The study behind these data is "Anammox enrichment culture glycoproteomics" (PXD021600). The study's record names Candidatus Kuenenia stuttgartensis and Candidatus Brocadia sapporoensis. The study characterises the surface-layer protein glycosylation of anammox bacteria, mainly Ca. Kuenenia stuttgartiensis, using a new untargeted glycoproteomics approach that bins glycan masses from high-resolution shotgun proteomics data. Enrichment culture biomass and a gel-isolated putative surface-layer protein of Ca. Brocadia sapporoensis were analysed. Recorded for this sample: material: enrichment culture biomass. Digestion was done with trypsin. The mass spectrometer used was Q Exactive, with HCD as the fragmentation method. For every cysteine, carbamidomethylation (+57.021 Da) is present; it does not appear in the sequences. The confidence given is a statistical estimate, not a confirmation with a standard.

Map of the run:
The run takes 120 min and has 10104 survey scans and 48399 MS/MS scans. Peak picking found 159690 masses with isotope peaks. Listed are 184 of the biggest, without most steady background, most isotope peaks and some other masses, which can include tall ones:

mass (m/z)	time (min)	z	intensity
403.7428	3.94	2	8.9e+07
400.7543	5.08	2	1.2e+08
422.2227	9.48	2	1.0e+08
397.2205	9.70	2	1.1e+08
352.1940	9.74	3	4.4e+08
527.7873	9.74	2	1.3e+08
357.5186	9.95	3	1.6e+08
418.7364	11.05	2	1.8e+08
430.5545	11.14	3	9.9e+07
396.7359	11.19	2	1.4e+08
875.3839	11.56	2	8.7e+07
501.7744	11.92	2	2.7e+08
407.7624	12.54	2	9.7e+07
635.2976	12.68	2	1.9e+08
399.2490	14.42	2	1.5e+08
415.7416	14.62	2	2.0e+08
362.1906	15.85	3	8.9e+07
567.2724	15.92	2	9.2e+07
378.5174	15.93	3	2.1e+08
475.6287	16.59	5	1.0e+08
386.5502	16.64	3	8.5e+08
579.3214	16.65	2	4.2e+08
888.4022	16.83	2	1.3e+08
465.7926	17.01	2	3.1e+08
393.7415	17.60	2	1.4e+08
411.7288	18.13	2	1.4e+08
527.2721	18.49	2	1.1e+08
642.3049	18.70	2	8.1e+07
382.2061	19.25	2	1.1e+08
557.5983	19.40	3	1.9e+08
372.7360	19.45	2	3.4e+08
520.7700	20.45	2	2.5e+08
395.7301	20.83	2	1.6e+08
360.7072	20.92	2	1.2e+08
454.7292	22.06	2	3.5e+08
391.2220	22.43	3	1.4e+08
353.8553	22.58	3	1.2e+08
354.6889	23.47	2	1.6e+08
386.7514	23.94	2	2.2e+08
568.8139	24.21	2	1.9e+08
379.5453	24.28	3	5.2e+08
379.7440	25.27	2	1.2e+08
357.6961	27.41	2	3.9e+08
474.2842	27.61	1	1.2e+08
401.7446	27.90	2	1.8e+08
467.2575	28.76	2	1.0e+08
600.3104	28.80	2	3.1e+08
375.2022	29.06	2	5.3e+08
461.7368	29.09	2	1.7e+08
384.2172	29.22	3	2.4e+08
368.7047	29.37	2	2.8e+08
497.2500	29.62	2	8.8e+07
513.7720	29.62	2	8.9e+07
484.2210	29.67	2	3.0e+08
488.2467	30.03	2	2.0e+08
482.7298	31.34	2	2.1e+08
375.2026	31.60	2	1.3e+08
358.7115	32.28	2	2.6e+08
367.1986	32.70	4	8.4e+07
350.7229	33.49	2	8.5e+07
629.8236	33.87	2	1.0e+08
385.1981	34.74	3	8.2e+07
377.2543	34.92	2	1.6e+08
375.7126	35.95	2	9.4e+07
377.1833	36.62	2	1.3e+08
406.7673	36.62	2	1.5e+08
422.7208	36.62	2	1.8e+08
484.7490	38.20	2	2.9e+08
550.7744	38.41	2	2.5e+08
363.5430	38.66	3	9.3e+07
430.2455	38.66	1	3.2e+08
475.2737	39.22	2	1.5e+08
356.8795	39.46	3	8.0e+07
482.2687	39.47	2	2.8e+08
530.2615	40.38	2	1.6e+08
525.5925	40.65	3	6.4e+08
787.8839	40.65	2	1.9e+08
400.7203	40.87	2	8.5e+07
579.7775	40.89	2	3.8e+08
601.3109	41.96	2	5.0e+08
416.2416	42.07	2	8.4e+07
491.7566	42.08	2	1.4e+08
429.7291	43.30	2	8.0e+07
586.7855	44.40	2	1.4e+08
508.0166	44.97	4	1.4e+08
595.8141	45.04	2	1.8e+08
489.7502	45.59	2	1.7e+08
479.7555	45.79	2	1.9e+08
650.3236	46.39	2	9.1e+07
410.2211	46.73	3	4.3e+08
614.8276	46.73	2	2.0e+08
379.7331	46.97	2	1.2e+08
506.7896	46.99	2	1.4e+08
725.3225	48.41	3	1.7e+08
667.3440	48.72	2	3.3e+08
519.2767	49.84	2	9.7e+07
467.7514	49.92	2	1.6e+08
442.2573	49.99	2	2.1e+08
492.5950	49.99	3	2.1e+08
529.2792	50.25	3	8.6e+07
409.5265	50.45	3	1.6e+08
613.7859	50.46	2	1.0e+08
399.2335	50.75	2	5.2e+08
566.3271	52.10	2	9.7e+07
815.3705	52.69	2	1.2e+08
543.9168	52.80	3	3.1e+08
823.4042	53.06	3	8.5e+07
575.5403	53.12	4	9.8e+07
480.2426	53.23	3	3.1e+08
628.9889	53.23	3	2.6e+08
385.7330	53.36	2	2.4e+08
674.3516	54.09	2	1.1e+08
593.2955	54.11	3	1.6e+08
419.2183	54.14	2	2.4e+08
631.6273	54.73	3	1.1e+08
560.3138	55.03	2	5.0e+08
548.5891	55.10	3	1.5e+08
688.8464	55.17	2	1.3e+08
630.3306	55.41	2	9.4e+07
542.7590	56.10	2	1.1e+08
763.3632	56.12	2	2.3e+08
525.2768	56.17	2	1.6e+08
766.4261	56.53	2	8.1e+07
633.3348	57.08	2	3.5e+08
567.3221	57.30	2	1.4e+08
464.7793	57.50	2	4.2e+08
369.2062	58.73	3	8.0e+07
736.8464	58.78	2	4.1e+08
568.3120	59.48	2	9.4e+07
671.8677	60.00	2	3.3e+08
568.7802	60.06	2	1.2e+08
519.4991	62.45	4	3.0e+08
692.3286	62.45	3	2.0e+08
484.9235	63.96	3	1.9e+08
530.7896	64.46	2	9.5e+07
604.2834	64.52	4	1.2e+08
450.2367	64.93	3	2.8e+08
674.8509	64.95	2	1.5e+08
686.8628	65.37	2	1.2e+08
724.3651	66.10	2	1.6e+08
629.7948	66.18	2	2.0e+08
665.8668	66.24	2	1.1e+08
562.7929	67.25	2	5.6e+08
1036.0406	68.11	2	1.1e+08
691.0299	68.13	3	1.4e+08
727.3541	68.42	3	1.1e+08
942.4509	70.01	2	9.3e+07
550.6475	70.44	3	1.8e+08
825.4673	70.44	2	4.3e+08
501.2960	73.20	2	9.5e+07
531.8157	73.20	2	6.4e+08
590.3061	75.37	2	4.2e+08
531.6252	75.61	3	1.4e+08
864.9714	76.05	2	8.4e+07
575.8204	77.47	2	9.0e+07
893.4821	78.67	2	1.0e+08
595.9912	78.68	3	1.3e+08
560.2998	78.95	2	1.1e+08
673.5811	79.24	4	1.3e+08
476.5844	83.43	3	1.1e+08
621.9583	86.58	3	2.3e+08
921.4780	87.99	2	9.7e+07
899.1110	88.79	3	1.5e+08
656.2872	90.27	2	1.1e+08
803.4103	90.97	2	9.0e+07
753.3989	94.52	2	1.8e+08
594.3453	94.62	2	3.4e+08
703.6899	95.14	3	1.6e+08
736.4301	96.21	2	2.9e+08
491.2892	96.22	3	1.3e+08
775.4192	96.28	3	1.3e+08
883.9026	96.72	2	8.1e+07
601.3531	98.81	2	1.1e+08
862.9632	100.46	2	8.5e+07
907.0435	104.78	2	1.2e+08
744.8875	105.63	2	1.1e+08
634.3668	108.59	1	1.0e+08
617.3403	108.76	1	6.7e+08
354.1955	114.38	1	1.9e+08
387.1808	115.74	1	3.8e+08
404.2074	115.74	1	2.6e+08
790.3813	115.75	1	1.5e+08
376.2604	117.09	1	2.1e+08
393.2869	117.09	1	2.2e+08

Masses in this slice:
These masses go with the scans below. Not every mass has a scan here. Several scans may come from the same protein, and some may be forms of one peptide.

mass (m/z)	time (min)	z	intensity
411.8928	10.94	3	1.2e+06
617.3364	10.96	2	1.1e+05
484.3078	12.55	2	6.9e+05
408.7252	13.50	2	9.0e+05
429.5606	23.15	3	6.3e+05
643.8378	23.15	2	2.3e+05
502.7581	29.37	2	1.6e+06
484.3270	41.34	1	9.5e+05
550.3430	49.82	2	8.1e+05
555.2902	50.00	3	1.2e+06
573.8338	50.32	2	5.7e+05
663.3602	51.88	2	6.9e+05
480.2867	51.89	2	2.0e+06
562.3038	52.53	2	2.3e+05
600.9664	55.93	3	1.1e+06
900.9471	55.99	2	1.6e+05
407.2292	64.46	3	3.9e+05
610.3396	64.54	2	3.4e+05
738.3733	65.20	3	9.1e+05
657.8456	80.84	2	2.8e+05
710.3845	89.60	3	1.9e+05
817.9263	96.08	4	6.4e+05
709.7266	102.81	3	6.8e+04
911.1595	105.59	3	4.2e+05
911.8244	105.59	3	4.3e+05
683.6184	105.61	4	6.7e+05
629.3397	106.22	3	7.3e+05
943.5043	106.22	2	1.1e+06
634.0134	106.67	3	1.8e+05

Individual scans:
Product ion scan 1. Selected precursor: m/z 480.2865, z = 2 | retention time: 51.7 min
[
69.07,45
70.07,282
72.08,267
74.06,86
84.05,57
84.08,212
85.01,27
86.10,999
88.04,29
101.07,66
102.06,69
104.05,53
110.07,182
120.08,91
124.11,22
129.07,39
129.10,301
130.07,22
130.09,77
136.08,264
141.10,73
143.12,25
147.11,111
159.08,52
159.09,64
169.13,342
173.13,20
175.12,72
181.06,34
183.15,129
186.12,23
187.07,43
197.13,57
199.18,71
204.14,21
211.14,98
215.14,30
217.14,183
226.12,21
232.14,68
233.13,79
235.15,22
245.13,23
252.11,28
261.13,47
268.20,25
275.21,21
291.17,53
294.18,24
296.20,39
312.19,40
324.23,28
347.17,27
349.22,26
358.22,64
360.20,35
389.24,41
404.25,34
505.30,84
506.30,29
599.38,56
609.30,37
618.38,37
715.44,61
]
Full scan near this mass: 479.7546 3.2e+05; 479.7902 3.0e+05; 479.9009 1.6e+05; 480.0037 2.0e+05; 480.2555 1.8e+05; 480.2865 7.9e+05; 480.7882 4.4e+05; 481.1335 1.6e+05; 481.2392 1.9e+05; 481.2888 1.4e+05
Fragment annotation:
- 147.11: y1
- 204.14: y2
- 291.17: y3
- 404.25: y4
- 505.30: y5
- 715.44: y7
- 358.22: y7^2+
- 245.13: b2
- 129.10: y1-H2O
- 130.09: y1-NH3
- 186.12: y2-H2O
- 349.22: y7-H2O^2+
- 217.14: a2
- 294.18: internal-PLT-H2O
- 312.19: internal-PLT
- 70.07: imm. P
- 74.06: imm. T
- 84.08: imm. K-NH3
- 86.10: imm. L/I
- 104.05: imm. M
Candidates:
1) LMPLTLSGK, 0.99

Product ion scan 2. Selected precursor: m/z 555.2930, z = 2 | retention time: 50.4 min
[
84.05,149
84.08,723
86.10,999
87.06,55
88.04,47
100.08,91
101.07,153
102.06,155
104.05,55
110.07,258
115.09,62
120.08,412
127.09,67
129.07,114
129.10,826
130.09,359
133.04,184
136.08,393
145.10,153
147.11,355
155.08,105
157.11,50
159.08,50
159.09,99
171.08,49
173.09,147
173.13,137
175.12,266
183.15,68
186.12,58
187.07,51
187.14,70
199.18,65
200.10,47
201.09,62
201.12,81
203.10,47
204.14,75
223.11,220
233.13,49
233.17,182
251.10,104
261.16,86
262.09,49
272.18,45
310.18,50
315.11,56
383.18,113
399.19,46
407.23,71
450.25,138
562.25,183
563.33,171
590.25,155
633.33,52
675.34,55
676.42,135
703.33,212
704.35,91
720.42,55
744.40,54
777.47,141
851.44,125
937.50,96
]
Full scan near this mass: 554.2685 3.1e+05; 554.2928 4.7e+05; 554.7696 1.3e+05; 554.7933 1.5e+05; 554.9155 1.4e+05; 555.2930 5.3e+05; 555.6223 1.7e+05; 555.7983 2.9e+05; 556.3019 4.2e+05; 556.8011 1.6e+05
Fragment annotation:
- 175.12: y1
- 450.25: y3
- 563.33: y4
- 676.42: y5
- 777.47: y6
- 937.50: y7
- 173.09: b2
- 157.11: y1-H2O
- 155.08: b2-H2O
- 315.11: b3-H2O
- 145.10: a2
- 84.05: imm. Q-NH3
- 86.10: imm. L/I
- 101.07: imm. Q
- 120.08: imm. F
- 133.04: imm. C(cam)
Candidates:
1) ATCTLLFQR, 0.95

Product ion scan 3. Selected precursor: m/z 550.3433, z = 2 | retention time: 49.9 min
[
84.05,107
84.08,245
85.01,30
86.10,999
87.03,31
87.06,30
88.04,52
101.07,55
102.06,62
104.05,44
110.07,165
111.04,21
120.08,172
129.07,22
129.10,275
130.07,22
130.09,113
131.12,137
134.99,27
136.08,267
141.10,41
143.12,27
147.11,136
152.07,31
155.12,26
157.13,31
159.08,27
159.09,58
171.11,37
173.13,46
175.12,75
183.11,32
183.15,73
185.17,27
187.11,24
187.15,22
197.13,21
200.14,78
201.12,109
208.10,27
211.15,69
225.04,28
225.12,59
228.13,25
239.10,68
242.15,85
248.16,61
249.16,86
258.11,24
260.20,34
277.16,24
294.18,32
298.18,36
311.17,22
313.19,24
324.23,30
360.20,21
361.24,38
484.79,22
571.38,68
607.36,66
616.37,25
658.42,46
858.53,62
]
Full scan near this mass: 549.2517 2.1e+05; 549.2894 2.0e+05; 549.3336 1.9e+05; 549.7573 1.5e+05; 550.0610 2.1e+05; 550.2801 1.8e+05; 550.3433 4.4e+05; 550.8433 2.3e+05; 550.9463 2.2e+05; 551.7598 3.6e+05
Fragment annotation:
- 147.11: y1
- 248.16: y2
- 361.24: y3
- 571.38: y5
- 658.42: y6
- 858.53: y8
- 242.15: b2
- 129.10: y1-H2O
- 130.09: y1-NH3
- 484.79: y9-H2O^2+
- 225.12: b2-NH3
- 311.17: b3-H2O
- 298.18: internal-ISP
- 324.23: internal-PLI
- 84.05: imm. Q-NH3
- 84.08: imm. K-NH3
- 86.10: imm. L/I
- 101.07: imm. Q
Candidates:
1) IQSISPLITK, 0.99

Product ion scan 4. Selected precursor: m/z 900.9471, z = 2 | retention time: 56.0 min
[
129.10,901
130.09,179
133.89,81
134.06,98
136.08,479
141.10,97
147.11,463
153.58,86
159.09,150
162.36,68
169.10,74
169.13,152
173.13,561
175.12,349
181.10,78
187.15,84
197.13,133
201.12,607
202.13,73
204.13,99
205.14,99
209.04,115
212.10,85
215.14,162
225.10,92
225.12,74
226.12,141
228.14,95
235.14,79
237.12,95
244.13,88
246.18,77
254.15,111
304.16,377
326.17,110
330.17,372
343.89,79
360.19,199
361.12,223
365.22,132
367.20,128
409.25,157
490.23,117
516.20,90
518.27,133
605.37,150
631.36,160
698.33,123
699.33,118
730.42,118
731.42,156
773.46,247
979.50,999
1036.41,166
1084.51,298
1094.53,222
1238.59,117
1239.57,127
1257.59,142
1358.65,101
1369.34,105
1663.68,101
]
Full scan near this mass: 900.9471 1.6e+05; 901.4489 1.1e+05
Fragment annotation:
- 175.12: y1
- 304.16: y2
- 490.23: y4
- 698.33: y6
- 979.50: y9
- 1094.53: y10
- 1257.59: y11
- 1358.65: y12
- 201.12: b2
- 330.17: b3
- 1239.57: y11-H2O
- 173.13: a2
- 136.08: imm. Y
- 202.13: b2 iso1
Candidates:
1) TVEITYDPALAHADER, 0.99

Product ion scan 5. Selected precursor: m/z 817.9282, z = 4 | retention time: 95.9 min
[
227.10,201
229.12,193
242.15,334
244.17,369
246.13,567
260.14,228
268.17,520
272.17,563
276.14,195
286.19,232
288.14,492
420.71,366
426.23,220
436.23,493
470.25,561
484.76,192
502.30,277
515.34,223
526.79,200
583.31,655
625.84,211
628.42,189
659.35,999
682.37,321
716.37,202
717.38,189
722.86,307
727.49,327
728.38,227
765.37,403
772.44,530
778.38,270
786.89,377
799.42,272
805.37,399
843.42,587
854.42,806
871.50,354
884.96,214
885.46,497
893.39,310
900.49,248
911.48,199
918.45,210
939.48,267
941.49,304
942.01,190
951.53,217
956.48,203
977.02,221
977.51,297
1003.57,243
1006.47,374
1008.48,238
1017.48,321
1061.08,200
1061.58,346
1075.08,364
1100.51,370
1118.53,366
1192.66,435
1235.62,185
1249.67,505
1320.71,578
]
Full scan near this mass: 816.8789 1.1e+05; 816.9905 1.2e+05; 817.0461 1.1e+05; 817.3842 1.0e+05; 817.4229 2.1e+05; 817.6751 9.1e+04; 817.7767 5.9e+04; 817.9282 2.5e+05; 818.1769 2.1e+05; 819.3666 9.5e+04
Fragment annotation:
- 659.35: y7
- 772.44: y8
- 871.50: y9
- 1192.66: y12
- 1249.67: y13
- 1320.71: y14
- 884.96: y18^2+
- 941.49: y19^2+
- 977.02: y20^2+
- 1075.08: y22^2+
- 843.42: y25^3+
- 977.51: y29^3+
- 436.23: b5
- 583.31: b6
- 682.37: b7
- 854.42: b9
- 1017.48: b10
- 1118.53: b11
- 1100.51: b11-H2O
- 242.15: internal-ALG
- 268.17: internal-PVA
- 885.46: y18^2+ iso1
Candidates:
1) HAGAVFVGDYTPVALGDYIAGPSHVLPTGGTAR via the M+2 peak, 0.99

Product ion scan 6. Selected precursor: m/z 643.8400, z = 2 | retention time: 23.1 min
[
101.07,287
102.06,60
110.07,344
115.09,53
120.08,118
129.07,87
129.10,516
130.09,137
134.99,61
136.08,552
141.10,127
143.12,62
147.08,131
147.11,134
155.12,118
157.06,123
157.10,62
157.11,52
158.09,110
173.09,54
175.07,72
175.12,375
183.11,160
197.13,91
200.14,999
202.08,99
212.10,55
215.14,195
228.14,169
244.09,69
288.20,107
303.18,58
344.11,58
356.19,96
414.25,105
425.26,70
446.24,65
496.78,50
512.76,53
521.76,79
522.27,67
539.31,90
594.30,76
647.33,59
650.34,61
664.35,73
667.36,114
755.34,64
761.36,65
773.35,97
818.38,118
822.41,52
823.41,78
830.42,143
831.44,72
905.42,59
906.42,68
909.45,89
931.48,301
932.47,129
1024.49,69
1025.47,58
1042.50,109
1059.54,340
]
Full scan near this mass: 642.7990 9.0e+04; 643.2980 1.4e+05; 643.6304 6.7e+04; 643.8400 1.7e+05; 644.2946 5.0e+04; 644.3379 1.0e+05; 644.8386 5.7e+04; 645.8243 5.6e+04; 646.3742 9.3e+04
Fragment annotation:
- 175.12: y1
- 288.20: y2
- 425.26: y3
- 539.31: y4
- 667.36: y5
- 830.42: y6
- 931.48: y7
- 1059.54: y8
- 228.14: b2
- 356.19: b3
- 157.11: y1-H2O
- 158.09: y1-NH3
- 522.27: y4-NH3
- 650.34: y5-NH3
- 1042.50: y8-NH3
- 521.76: y8-NH3^2+
- 200.14: a2
- 101.07: imm. Q
- 110.07: imm. H
- 136.08: imm. Y
Candidates:
1) NIQTYQNHIR, 0.99

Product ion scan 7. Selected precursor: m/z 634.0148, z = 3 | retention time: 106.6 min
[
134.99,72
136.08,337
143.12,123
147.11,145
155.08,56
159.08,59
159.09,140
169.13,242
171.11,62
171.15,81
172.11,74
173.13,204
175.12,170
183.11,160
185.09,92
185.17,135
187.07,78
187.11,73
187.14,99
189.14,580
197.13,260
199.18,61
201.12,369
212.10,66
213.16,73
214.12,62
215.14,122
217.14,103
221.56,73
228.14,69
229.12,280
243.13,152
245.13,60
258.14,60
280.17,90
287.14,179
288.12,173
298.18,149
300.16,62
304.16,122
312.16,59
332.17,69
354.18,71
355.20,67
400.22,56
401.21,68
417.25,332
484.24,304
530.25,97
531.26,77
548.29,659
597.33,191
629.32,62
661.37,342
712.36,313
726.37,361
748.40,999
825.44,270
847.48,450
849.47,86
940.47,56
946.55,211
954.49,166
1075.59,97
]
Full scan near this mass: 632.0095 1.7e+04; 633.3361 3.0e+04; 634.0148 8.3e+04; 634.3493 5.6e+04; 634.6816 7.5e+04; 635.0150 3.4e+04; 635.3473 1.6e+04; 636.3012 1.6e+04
Fragment annotation:
- 189.14: y1
- 304.16: y2
- 417.25: y3
- 548.29: y4
- 661.37: y5
- 748.40: y6
- 847.48: y7
- 946.55: y8
- 1075.59: y9
- 229.12: b2
- 712.36: b7
- 825.44: b8
- 954.49: b9
- 172.11: y1-NH3
- 287.14: y2-NH3
- 400.22: y3-NH3
- 531.26: y4-NH3
- 201.12: a2
- 298.18: a3
- 159.08: internal-TG
- 169.13: internal-PV-CO
- 187.07: internal-GE
- 187.11: internal-VS
- 197.13: internal-PV
- 215.14: internal-EI-CO
- 217.14: internal-LM-CO
- 243.13: internal-EI
- 245.13: internal-LM
- 258.14: internal-VTG
- 288.12: internal-TGE
- 300.16: internal-GEI
- 312.16: internal-DPV
- 332.17: internal-SLM
- 355.20: internal-PVTG
- 401.21: internal-TGEI
- 484.24: internal-PVTGE
- 597.33: internal-PVTGEI
Candidates:
1) IDPVTGEIEVVSLMIDR(+14.02), 0.60
2) IDPVTGEIEVVSLMID(+14.02)R, 0.25
Same sequence; the site is what is uncertain.

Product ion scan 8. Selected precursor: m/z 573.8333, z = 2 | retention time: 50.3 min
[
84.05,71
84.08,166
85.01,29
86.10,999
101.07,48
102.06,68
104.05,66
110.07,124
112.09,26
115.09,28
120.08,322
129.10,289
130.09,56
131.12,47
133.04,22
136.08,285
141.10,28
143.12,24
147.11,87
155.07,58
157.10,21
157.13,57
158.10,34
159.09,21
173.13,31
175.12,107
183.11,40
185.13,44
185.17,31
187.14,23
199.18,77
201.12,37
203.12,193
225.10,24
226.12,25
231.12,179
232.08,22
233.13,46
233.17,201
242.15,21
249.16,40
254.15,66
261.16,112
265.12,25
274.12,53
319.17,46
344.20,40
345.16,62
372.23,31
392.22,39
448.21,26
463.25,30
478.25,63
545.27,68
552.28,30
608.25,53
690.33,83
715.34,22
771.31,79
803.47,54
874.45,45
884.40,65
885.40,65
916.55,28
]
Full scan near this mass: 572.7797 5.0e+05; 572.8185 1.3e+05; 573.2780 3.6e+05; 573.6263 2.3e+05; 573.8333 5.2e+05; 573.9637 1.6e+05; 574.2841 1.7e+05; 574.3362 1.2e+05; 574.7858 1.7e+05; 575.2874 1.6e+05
Fragment annotation:
- 147.11: y1
- 392.22: y4
- 463.25: y5
- 803.47: y9
- 916.55: y10
- 231.12: b2
- 344.20: b3
- 129.10: y1-H2O
- 130.09: y1-NH3
- 203.12: a2
- 242.15: internal-IGA
- 84.08: imm. K-NH3
- 86.10: imm. L/I
- 104.05: imm. M
Candidates:
1) MVIIGAVASGTK, 0.90
Probable second peptide in the scan: IFLYCESGR/2 at m/z 572.78, with y1 175.12, b2 261.16, y3 319.17, y4 448.21, y5 608.25, y6 771.31, y7 884.40

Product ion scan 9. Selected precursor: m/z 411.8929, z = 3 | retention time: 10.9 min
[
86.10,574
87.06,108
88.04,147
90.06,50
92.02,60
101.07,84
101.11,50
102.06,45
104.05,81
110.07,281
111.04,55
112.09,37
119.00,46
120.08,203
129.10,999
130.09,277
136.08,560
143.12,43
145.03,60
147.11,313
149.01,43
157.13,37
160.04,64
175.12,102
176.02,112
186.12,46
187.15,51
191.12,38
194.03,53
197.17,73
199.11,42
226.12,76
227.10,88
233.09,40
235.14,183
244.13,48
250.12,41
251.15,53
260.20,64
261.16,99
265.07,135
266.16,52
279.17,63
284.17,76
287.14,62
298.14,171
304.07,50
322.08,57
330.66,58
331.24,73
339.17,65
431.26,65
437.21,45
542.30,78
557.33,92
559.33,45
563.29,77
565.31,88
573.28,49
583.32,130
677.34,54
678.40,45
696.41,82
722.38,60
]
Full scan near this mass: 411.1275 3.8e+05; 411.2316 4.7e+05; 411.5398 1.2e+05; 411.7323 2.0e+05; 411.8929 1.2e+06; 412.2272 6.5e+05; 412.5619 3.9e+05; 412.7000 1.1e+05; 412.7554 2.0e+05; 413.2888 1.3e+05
Fragment annotation:
- 147.11: y1
- 260.20: y2
- 331.24: y3
- 557.33: y5
- 279.17: y5^2+
- 677.34: b5
- 339.17: b5^2+
- 129.10: y1-H2O
- 130.09: y1-NH3
- 330.66: b5-NH3^2+
- 87.06: a1
- 250.12: a2
- 298.14: internal-PEA
- 563.29: internal-YRKD
- 86.10: imm. L/I
- 88.04: imm. D
- 101.11: imm. K
- 102.06: imm. E
- 112.09: imm. R-NH3
- 136.08: imm. Y
Candidates:
1) NYRKDPEALK, 0.90

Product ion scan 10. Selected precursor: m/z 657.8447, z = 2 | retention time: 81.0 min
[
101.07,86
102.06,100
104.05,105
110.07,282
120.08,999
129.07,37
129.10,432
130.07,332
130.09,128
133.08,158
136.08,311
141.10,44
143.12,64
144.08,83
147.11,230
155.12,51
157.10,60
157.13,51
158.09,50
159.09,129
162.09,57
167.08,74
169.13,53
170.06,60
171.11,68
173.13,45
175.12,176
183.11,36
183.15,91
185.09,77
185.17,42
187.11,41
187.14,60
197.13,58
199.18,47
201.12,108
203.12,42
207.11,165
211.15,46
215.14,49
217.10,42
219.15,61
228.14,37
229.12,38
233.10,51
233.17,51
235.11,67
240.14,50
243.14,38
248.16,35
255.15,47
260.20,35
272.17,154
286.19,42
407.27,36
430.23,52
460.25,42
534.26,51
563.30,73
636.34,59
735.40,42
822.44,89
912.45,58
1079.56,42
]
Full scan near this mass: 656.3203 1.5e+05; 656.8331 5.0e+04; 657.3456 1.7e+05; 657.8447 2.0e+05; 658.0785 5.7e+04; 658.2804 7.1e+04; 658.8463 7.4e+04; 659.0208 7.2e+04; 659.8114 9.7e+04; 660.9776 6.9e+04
Fragment annotation:
- 147.11: y1
- 260.20: y2
- 407.27: y3
- 636.34: y5
- 735.40: y6
- 822.44: y7
- 235.11: b2
- 129.10: y1-H2O
- 130.09: y1-NH3
- 217.10: b2-H2O
- 207.11: a2
- 120.08: imm. F
Candidates:
1) FSSGLSVNDFIK via the M+1 peak, 0.90

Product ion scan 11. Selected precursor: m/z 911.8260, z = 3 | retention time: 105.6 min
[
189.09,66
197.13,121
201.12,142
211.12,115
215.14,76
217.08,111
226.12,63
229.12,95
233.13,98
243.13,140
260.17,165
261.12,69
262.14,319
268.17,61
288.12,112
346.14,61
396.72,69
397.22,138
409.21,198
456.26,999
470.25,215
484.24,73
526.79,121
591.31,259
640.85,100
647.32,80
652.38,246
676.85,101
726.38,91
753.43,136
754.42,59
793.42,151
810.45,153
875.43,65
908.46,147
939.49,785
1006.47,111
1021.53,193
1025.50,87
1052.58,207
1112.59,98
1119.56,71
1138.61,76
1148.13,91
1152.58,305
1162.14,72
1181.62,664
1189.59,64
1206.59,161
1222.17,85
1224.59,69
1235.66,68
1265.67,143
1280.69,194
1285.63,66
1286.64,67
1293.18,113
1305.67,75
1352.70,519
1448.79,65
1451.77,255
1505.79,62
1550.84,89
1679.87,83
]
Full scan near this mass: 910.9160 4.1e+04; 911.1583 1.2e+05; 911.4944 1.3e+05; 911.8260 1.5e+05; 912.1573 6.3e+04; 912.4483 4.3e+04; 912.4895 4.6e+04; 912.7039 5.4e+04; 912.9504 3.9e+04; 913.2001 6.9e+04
Fragment annotation:
- 262.14: y2
- 409.21: y3
- 793.42: y6
- 397.22: y6^2+
- 908.46: y7
- 1021.53: y8
- 1152.58: y9
- 1265.67: y10
- 1352.70: y11
- 676.85: y11^2+
- 1451.77: y12
- 726.38: y12^2+
- 1550.84: y13
- 1679.87: y14
- 1138.61: y20^2+
- 456.26: b4
- 652.38: b6
- 753.43: b7
- 810.45: b8
- 939.49: b9
- 470.25: b9^2+
- 1052.58: b10
- 526.79: b10^2+
- 1181.62: b11
- 591.31: b11^2+
- 1280.69: b12
- 640.85: b12^2+
- 1112.59: b20^2+
- 1162.14: b21^2+
- 1235.66: b22^2+
- 1293.18: b23^2+
- 211.12: b2-NH3
- 396.72: b8-H2O^2+
- 1448.79: b14-H2O
- 197.13: internal-PV
- 201.12: internal-VT
- 215.14: internal-EI-CO
- 229.12: internal-ID
- 243.13: internal-EI
- 288.12: internal-TGE
- 484.24: internal-PVTGE
Candidates:
1) ARIDPVTGEIEVVSLMIDREVFDK via the M+2 peak, 0.99

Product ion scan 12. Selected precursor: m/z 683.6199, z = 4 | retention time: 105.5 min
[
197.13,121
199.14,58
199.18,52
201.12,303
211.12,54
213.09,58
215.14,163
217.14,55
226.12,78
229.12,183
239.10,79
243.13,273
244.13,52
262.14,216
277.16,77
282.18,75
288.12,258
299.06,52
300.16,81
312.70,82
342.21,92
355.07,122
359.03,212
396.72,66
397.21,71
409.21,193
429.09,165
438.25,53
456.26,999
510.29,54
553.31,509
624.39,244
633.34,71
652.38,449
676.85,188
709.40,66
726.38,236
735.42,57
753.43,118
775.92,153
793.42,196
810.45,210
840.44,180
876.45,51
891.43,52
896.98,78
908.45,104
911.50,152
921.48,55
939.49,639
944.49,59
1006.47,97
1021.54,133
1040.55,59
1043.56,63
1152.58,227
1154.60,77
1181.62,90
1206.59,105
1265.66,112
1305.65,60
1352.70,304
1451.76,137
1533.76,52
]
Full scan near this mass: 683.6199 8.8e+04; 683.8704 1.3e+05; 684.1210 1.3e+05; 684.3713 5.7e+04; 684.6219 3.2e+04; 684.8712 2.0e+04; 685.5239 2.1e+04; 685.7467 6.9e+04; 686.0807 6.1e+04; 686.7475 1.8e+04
Fragment annotation:
- 262.14: y2
- 409.21: y3
- 793.42: y6
- 397.21: y6^2+
- 908.45: y7
- 1021.54: y8
- 1152.58: y9
- 1265.66: y10
- 633.34: y10^2+
- 1352.70: y11
- 676.85: y11^2+
- 1451.76: y12
- 726.38: y12^2+
- 775.92: y13^2+
- 840.44: y14^2+
- 896.98: y15^2+
- 1040.55: y18^2+
- 456.26: b4
- 553.31: b5
- 277.16: b5^2+
- 652.38: b6
- 753.43: b7
- 810.45: b8
- 939.49: b9
- 1181.62: b11
- 244.13: y2-H2O
- 891.43: y7-NH3
- 211.12: b2-NH3
- 438.25: b4-H2O
- 735.42: b7-H2O
- 396.72: b8-H2O^2+
- 921.48: b9-H2O
- 624.39: a6
- 911.50: a9
- 197.13: internal-PV
- 199.14: internal-VV
- 201.12: internal-VT
- 213.09: internal-DP
- 215.14: internal-EI-CO
- 229.12: internal-ID
- 243.13: internal-EI
- 288.12: internal-TGE
- 300.16: internal-GEI
- 342.21: internal-IEV
Candidates:
1) ARIDPVTGEIEVVSLMIDREVFDK, 0.99

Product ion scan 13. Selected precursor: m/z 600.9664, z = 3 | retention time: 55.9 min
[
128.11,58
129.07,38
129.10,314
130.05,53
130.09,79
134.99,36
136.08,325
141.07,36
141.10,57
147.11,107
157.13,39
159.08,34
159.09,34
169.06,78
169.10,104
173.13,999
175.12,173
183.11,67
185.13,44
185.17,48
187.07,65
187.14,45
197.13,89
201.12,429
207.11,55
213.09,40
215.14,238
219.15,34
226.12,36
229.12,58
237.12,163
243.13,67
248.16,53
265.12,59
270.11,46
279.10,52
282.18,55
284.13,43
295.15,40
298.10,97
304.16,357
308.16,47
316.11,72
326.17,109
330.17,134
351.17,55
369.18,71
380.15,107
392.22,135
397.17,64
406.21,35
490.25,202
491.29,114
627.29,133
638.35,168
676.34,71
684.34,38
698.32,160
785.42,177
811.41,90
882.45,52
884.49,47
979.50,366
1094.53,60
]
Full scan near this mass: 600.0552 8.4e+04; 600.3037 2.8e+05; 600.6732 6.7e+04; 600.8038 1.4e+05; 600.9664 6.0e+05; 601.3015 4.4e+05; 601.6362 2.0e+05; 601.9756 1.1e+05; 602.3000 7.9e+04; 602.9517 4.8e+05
The same neutral mass as scan 4, at another charge and at about the same time. The peaks in common include that scan's b2, b3, y1, y2, y6, y9 and y10.
Fragment annotation:
- 175.12: y1
- 304.16: y2
- 627.29: y5
- 698.32: y6
- 811.41: y7
- 406.21: y7^2+
- 882.45: y8
- 979.50: y9
- 490.25: y9^2+
- 1094.53: y10
- 201.12: b2
- 330.17: b3
- 183.11: b2-H2O
- 173.13: a2
- 141.10: internal-PA-CO
- 157.13: internal-AL-CO
- 159.08: internal-AD-CO
- 169.10: internal-PA
- 185.13: internal-AL
- 187.07: internal-AD
- 187.14: internal-IT-CO
- 197.13: internal-IT-H2O
- 213.09: internal-DP
- 215.14: internal-IT
- 229.12: internal-VE
- 237.12: internal-TY-CO
- 243.13: internal-EI
- 265.12: internal-TY
- 279.10: internal-YD
- 282.18: internal-PAL
- 284.13: internal-DPA
- 298.10: internal-ADE-H2O
- 316.11: internal-ADE
- 380.15: internal-TYD
- 136.08: imm. Y
Candidates:
1) TVEITYDPALAHADER, 0.99

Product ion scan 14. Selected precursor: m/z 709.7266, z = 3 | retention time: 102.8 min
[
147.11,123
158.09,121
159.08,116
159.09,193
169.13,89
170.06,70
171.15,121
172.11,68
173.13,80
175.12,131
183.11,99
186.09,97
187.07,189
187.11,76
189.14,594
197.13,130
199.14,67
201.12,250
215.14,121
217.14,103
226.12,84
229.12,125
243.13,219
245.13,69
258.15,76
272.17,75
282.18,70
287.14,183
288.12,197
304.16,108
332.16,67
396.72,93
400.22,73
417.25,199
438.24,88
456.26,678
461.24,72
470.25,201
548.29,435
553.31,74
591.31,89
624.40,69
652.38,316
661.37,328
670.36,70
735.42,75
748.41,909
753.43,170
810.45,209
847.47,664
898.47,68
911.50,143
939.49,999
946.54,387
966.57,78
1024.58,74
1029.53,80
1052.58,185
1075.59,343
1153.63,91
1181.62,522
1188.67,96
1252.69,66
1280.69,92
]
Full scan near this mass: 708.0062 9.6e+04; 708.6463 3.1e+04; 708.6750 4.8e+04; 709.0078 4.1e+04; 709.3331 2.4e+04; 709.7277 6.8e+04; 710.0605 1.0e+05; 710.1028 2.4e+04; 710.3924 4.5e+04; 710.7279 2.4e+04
Fragment annotation:
- 175.12: y1
- 304.16: y2
- 417.25: y3
- 548.29: y4
- 661.37: y5
- 748.41: y6
- 847.47: y7
- 946.54: y8
- 1075.59: y9
- 1188.67: y10
- 456.26: b4
- 553.31: b5
- 652.38: b6
- 753.43: b7
- 810.45: b8
- 939.49: b9
- 470.25: b9^2+
- 1052.58: b10
- 1181.62: b11
- 591.31: b11^2+
- 1280.69: b12
- 158.09: y1-NH3
- 287.14: y2-NH3
- 400.22: y3-NH3
- 735.42: b7-H2O
- 396.72: b8-H2O^2+
- 461.24: b9-H2O^2+
- 911.50: a9
- 1024.58: a10
- 1153.63: a11
- 1252.69: a12
- 159.08: internal-TG
- 169.13: internal-PV-CO
- 171.15: internal-VV-CO
- 173.13: internal-VT-CO
- 183.11: internal-VT-H2O
- 187.07: internal-GE
- 187.11: internal-VS
- 197.13: internal-PV
- 199.14: internal-VV
- 201.12: internal-VT
- 215.14: internal-EI-CO
- 217.14: internal-LM-CO
- 229.12: internal-ID
- 243.13: internal-EI
- 245.13: internal-LM
- 258.15: internal-VTG
- 288.12: internal-TGE
- 332.16: internal-SLM
Candidates:
1) ARIDPVTGEIEVVSLMID(+14.02)R, 0.45
2) ARIDPVTGEIEVVSLMIDR(+14.02), 0.45
Same sequence; the site is what is uncertain.

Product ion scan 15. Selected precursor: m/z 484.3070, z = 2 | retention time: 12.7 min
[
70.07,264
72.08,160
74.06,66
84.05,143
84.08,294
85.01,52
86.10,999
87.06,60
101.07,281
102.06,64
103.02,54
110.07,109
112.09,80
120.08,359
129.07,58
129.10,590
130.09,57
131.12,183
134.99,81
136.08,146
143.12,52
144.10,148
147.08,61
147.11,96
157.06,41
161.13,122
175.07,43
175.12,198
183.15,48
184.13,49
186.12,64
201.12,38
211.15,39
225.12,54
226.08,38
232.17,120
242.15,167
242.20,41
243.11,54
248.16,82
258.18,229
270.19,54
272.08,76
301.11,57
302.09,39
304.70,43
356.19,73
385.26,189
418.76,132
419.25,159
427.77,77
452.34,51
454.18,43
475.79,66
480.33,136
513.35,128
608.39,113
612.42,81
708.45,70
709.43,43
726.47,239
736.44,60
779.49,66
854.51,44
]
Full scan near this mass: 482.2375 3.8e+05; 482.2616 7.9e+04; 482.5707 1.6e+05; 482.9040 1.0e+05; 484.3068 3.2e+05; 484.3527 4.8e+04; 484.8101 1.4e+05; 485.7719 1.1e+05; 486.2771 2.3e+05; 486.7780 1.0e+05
Fragment annotation:
- 175.12: y1
- 385.26: y3
- 513.35: y4
- 612.42: y5
- 726.47: y6
- 854.51: y7
- 427.77: y7^2+
- 242.15: b2
- 356.19: b3
- 270.19: y2-H2O
- 709.43: y6-NH3
- 419.25: y7-NH3^2+
- 225.12: b2-NH3
- 475.79: p-NH3^2+
- 70.07: imm. P
- 72.08: imm. V
- 84.05: imm. Q-NH3
- 84.08: imm. K-NH3
- 86.10: imm. L/I
- 87.06: imm. N
- 101.07: imm. Q
- 112.09: imm. R-NH3
Candidates:
1) IQNVKPLR, 0.99

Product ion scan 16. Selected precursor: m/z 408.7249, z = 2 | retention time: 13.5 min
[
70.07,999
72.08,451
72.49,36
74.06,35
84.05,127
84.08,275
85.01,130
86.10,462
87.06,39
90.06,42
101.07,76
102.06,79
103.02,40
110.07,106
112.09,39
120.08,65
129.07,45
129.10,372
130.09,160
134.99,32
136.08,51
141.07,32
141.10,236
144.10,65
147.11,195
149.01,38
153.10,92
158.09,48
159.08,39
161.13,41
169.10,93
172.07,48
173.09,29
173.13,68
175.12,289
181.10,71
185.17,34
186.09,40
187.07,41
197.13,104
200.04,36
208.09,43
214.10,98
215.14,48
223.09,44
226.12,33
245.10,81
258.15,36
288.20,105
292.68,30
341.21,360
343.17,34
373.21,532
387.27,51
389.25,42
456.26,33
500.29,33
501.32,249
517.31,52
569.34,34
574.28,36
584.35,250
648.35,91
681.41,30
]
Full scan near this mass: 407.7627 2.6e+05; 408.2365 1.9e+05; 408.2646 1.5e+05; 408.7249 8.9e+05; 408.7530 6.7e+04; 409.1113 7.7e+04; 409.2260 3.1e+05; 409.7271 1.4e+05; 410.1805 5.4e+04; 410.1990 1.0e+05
Fragment annotation:
- 175.12: y1
- 288.20: y2
- 387.27: y3
- 501.32: y4
- 648.35: y5
- 373.21: y6^2+
- 169.10: b2
- 158.09: y1-NH3
- 584.35: y5-CH4SO
- 681.41: y6-CH4SO
- 341.21: y6-CH4SO^2+
- 141.10: a2
- 245.10: internal-PM(+15.99)
- 70.07: imm. P
- 72.08: imm. V
- 86.10: imm. L/I
- 87.06: imm. N
- 112.09: imm. R-NH3
Candidates:
1) APM(+15.99)NVLR, 0.99

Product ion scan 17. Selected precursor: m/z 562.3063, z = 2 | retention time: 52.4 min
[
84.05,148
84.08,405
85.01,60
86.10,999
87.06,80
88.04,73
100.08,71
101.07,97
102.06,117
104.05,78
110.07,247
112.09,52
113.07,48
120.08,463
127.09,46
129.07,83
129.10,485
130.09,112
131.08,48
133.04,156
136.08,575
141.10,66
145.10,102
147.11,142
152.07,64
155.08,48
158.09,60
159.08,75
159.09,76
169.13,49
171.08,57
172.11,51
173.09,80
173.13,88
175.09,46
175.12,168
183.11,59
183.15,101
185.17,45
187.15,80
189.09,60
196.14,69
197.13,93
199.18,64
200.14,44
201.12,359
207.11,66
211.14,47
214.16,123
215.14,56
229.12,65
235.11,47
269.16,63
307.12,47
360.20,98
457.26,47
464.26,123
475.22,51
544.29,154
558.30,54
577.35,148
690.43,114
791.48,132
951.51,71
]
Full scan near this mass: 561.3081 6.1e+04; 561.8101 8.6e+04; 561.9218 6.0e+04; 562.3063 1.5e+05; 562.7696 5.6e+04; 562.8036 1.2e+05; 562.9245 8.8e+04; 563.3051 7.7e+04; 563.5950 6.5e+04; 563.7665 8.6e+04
Fragment annotation: no ion series assigned
Candidates: none found

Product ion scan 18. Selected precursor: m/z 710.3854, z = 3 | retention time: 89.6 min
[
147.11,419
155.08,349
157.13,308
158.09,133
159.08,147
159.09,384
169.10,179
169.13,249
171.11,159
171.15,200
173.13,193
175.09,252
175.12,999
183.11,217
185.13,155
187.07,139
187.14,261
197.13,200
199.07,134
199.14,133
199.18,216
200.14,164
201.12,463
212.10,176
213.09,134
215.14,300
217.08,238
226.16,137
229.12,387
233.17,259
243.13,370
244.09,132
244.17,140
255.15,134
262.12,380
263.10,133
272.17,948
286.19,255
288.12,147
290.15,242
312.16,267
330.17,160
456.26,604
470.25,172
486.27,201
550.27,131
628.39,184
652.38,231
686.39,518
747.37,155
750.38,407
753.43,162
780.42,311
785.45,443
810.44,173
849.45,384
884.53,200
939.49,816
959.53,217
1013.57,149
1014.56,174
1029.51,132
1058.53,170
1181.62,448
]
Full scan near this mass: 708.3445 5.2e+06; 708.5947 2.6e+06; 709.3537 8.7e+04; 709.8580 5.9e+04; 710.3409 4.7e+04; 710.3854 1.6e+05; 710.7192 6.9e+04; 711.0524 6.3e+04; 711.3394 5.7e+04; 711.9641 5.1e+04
Relative to scan 12, this peptide measures about 602.32 Da lighter. Recurring here: scan 12's b4, b6, b7, b8, b9 and b11. Moved by the same mass: that scan's y9 to 550.27 (y4 here), y11 to 750.38 (y6 here), y12 to 849.45 (y7 here).
Fragment annotation:
- 175.12: y1
- 290.15: y2
- 550.27: y4
- 750.38: y6
- 849.45: y7
- 456.26: b4
- 652.38: b6
- 753.43: b7
- 810.44: b8
- 939.49: b9
- 470.25: b9^2+
- 1181.62: b11
- 158.09: y1-NH3
- 486.27: y4-CH4SO
- 686.39: y6-CH4SO
- 785.45: y7-CH4SO
- 884.53: y8-CH4SO
- 1013.57: y9-CH4SO
- 288.12: internal-TGE
- 312.16: internal-DPV
- 1014.56: y9-CH4SO iso1
Candidates:
1) ARIDPVTGEIEVVSLM(+15.99)IDR, 0.99

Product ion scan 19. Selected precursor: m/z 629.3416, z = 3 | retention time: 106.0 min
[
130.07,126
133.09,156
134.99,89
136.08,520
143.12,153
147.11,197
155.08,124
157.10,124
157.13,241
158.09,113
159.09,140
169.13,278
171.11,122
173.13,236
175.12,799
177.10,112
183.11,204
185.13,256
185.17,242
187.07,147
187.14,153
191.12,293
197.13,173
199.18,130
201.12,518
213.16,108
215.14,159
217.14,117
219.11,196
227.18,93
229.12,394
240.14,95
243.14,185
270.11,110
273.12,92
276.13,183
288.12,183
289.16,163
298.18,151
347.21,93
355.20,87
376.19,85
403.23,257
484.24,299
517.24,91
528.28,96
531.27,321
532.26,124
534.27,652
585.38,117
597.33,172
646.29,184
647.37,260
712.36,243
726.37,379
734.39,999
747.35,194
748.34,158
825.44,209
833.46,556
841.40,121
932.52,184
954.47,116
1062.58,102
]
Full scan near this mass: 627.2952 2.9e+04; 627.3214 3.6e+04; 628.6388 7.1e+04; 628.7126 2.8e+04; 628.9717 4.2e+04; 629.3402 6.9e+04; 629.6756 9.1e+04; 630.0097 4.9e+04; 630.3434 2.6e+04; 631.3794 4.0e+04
Fragment annotation:
- 175.12: y1
- 403.23: y3
- 534.27: y4
- 734.39: y6
- 833.46: y7
- 932.52: y8
- 229.12: b2
- 712.36: b7
- 825.44: b8
- 954.47: b9
- 158.09: y1-NH3
- 273.12: y2-NH3
- 517.24: y4-NH3
- 201.12: a2
- 298.18: a3
- 270.11: internal-TGE-H2O
- 288.12: internal-TGE
- 355.20: internal-PVTG
- 484.24: internal-PVTGE
- 597.33: internal-PVTGEI
Candidates:
1) IDPVTGEIEVVSLMIDR, 0.99

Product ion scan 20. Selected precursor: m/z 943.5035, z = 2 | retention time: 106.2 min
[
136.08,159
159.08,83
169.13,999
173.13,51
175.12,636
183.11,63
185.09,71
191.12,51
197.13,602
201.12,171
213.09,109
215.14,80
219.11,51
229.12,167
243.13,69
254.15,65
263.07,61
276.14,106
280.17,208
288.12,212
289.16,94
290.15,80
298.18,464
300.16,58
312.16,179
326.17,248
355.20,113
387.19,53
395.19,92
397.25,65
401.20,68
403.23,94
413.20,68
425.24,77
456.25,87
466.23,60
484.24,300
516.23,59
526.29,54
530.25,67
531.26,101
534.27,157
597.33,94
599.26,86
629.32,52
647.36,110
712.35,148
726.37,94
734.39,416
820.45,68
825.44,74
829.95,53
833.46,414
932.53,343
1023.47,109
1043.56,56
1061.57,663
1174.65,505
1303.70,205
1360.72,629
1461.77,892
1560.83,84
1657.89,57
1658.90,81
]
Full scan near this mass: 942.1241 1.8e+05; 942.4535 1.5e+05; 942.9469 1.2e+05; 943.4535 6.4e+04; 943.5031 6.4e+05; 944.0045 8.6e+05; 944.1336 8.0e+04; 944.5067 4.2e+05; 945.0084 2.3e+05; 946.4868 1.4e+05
The same neutral mass as scan 19, in a different charge state and at about the same time. Recurring here: scan 19's b7, b8, y1, y3, y4, y6, y7 and y8.
Fragment annotation:
- 175.12: y1
- 290.15: y2
- 403.23: y3
- 534.27: y4
- 647.36: y5
- 734.39: y6
- 833.46: y7
- 932.53: y8
- 1061.57: y9
- 1174.65: y10
- 1303.70: y11
- 1360.72: y12
- 1461.77: y13
- 1560.83: y14
- 1657.89: y15
- 229.12: b2
- 326.17: b3
- 425.24: b4
- 526.29: b5
- 712.35: b7
- 825.44: b8
- 1043.56: y9-H2O
- 820.45: y15-H2O^2+
- 201.12: a2
- 298.18: a3
- 397.25: a4
- 159.08: internal-TG
- 169.13: internal-PV-CO
- 185.09: internal-DP-CO
- 197.13: internal-PV
- 213.09: internal-DP
- 215.14: internal-EI-CO
- 243.13: internal-EI
- 288.12: internal-TGE
- 300.16: internal-GEI
- 312.16: internal-DPV
- 355.20: internal-PVTG
- 387.19: internal-VTGE
- 401.20: internal-TGEI
- 413.20: internal-DPVT
- 484.24: internal-PVTGE
- 597.33: internal-PVTGEI
- 1658.90: y15 iso1
Candidates:
1) IDPVTGEIEVVSLMIDR, 0.99

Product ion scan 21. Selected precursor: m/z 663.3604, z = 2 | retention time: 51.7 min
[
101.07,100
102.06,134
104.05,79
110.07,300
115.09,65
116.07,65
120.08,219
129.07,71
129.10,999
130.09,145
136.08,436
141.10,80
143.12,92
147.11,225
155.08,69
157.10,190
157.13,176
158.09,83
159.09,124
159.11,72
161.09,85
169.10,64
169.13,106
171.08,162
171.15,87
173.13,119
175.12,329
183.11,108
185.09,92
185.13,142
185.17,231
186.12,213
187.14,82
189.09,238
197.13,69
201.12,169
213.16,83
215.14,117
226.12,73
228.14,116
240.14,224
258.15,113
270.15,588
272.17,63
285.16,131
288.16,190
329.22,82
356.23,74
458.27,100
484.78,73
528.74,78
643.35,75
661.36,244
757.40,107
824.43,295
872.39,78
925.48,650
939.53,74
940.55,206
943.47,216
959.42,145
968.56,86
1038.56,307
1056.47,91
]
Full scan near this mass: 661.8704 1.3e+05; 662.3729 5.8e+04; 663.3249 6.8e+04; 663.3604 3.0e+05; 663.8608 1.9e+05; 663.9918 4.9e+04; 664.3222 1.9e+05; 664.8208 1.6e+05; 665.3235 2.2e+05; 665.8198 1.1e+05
Fragment annotation:
- 175.12: y1
- 661.36: y6
- 824.43: y7
- 925.48: y8
- 1038.56: y9
- 189.09: b2
- 288.16: b3
- 158.09: y1-NH3
- 643.35: y6-H2O
- 171.08: b2-H2O
- 270.15: b3-H2O
- 161.09: a2
- 101.07: imm. Q
- 136.08: imm. Y
Candidates:
1) TSVITYSQSALR, 0.99

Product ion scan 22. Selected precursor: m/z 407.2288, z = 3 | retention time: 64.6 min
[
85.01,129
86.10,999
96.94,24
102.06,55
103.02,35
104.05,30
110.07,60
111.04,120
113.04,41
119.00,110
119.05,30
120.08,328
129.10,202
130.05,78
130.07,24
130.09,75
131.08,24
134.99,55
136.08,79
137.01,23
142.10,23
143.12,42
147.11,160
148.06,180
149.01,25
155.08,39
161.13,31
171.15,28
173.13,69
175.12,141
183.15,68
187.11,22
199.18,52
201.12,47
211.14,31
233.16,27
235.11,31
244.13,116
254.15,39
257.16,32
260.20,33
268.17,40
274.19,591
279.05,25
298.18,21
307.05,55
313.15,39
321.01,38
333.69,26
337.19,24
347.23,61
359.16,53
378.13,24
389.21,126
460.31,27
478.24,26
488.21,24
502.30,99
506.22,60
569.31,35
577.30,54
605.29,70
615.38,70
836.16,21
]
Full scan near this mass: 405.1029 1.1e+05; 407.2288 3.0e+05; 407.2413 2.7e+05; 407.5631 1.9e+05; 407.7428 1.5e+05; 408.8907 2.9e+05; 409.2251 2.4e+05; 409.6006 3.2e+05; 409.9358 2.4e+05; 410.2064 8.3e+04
Fragment annotation:
- 175.12: y1
- 274.19: y2
- 389.21: y3
- 502.30: y4
- 615.38: y5
- 244.13: b2
- 359.16: b3
- 506.22: b4
- 605.29: b5
- 257.16: y2-NH3
- 488.21: b4-H2O
- 577.30: a5
- 378.13: internal-DDF
- 86.10: imm. L/I
- 120.08: imm. F
Candidates:
1) KDDFVLLDVR, 0.99

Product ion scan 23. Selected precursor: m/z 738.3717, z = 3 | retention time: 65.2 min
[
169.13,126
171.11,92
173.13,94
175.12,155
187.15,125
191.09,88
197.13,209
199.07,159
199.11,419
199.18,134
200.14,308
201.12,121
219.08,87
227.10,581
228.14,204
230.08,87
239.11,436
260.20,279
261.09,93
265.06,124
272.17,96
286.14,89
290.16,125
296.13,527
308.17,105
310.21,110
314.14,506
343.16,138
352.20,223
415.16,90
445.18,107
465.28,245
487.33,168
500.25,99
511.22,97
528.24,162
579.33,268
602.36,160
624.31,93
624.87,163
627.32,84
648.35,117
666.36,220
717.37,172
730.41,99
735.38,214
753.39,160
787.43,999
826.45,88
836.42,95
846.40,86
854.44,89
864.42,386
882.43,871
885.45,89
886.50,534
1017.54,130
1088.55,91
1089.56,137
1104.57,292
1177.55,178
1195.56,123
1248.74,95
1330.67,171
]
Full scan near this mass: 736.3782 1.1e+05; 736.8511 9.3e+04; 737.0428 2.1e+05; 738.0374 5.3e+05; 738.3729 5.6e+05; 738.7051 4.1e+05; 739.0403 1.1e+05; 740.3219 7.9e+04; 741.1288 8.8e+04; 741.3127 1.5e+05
Fragment annotation:
- 260.20: y2
- 187.15: y3^2+
- 487.33: y4
- 602.36: y5
- 730.41: y6
- 787.43: y7
- 886.50: y8
- 1017.54: y9
- 1104.57: y10
- 1330.67: y12
- 239.11: b2
- 352.20: b3
- 465.28: b4
- 579.33: b5
- 666.36: b6
- 753.39: b7
- 882.43: b8
- 1195.56: b11
- 648.35: b6-H2O
- 735.38: b7-H2O
- 864.42: b8-H2O
- 1177.55: b11-H2O
- 854.44: a8
- 191.09: internal-SM-CO
- 199.11: internal-EP-CO
- 200.14: internal-LN-CO
- 219.08: internal-SM
- 227.10: internal-EP
- 228.14: internal-LN
- 230.08: internal-DN
- 296.13: internal-SEP-H2O
- 314.14: internal-SEP
- 343.16: internal-DNI
- 415.16: internal-GQDN
- 445.18: internal-PESM
Candidates:
1) HTILNSSEPESMVGQDNIIK via the M+1 peak, 0.99

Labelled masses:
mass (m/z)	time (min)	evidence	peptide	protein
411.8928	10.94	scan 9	NYRKDPEALK	Heptaheme protein (Q1Q0T8)
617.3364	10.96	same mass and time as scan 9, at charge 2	NYRKDPEALK	Heptaheme protein (Q1Q0T8)
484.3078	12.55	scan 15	IQNVKPLR	hisD
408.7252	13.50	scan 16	APM(+15.99)NVLR	Heptaheme protein (Q1Q0T8)
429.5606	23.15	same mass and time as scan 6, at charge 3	NIQTYQNHIR	hisD
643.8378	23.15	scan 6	NIQTYQNHIR	hisD
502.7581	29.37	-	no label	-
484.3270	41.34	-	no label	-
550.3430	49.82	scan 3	IQSISPLITK	nox
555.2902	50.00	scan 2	ATCTLLFQR	Uncharacterized protein (Q1Q3E3)
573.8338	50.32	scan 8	MVIIGAVASGTK	nox
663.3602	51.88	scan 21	TSVITYSQSALR	hisD
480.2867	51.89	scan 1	LMPLTLSGK	Uncharacterized protein (Q1Q3E3)
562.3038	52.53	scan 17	no label	-
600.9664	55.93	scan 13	TVEITYDPALAHADER	Uncharacterized protein (Q1Q3E3)
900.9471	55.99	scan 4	TVEITYDPALAHADER	Uncharacterized protein (Q1Q3E3)
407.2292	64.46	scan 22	KDDFVLLDVR	nox
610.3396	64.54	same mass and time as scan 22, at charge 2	KDDFVLLDVR	nox
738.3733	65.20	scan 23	HTILNSSEPESMVGQDNIIK via the M+1 peak	Heptaheme protein (Q1Q0T8)
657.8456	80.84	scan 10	FSSGLSVNDFIK via the M+1 peak	hisD
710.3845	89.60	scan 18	ARIDPVTGEIEVVSLM(+15.99)IDR	Heptaheme protein (Q1Q0T8)
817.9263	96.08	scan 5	HAGAVFVGDYTPVALGDYIAGPSHVLPTGGTAR via the M+2 peak	hisD
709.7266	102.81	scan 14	ARIDPVTGEIEVVSLMID(+14.02)R (site uncertain)	Heptaheme protein (Q1Q0T8)
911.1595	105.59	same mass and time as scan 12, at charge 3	ARIDPVTGEIEVVSLMIDREVFDK	Heptaheme protein (Q1Q0T8)
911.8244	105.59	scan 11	ARIDPVTGEIEVVSLMIDREVFDK via the M+2 peak	Heptaheme protein (Q1Q0T8)
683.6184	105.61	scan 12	ARIDPVTGEIEVVSLMIDREVFDK	Heptaheme protein (Q1Q0T8)
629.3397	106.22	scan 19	IDPVTGEIEVVSLMIDR	Heptaheme protein (Q1Q0T8)
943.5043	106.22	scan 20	IDPVTGEIEVVSLMIDR	Heptaheme protein (Q1Q0T8)
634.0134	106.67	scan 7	IDPVTGEIEVVSLMIDR(+14.02) (site uncertain)	Heptaheme protein (Q1Q0T8)

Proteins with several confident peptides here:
- Scans 1, 2, 4 and 13: 3 peptides of Uncharacterized protein (KsCSTR_22530, Q1Q3E3, Kuenenia stuttgartiensis). These scans cover residues 173-181, 187-202 and 206-214 of its 249 residues.
- Scans 3, 8 and 22: 3 peptides of Putative pyridine nucleotide-disulfide oxidoreductase (nox, Q1Q0R7, Kuenenia stuttgartiensis). These scans cover residues 6-17, 456-465 and 471-480 of its 555 residues.
- Scans 5, 6, 10, 15 and 21: 5 peptides of Histidinol dehydrogenase (hisD, A0A2C9CET4, Kuenenia stuttgartiensis). These scans cover residues 96-113, 347-391 and 393-404 of its 440 residues.
- Scans 7, 9, 11, 12, 14, 16, 18, 19, 20 and 23: 6 peptides of Heptaheme protein (KsCSTR_28150, Q1Q0T8, Kuenenia stuttgartiensis). These scans cover residues 57-80, 168-174, 227-246 and 283-292 of its 347 residues.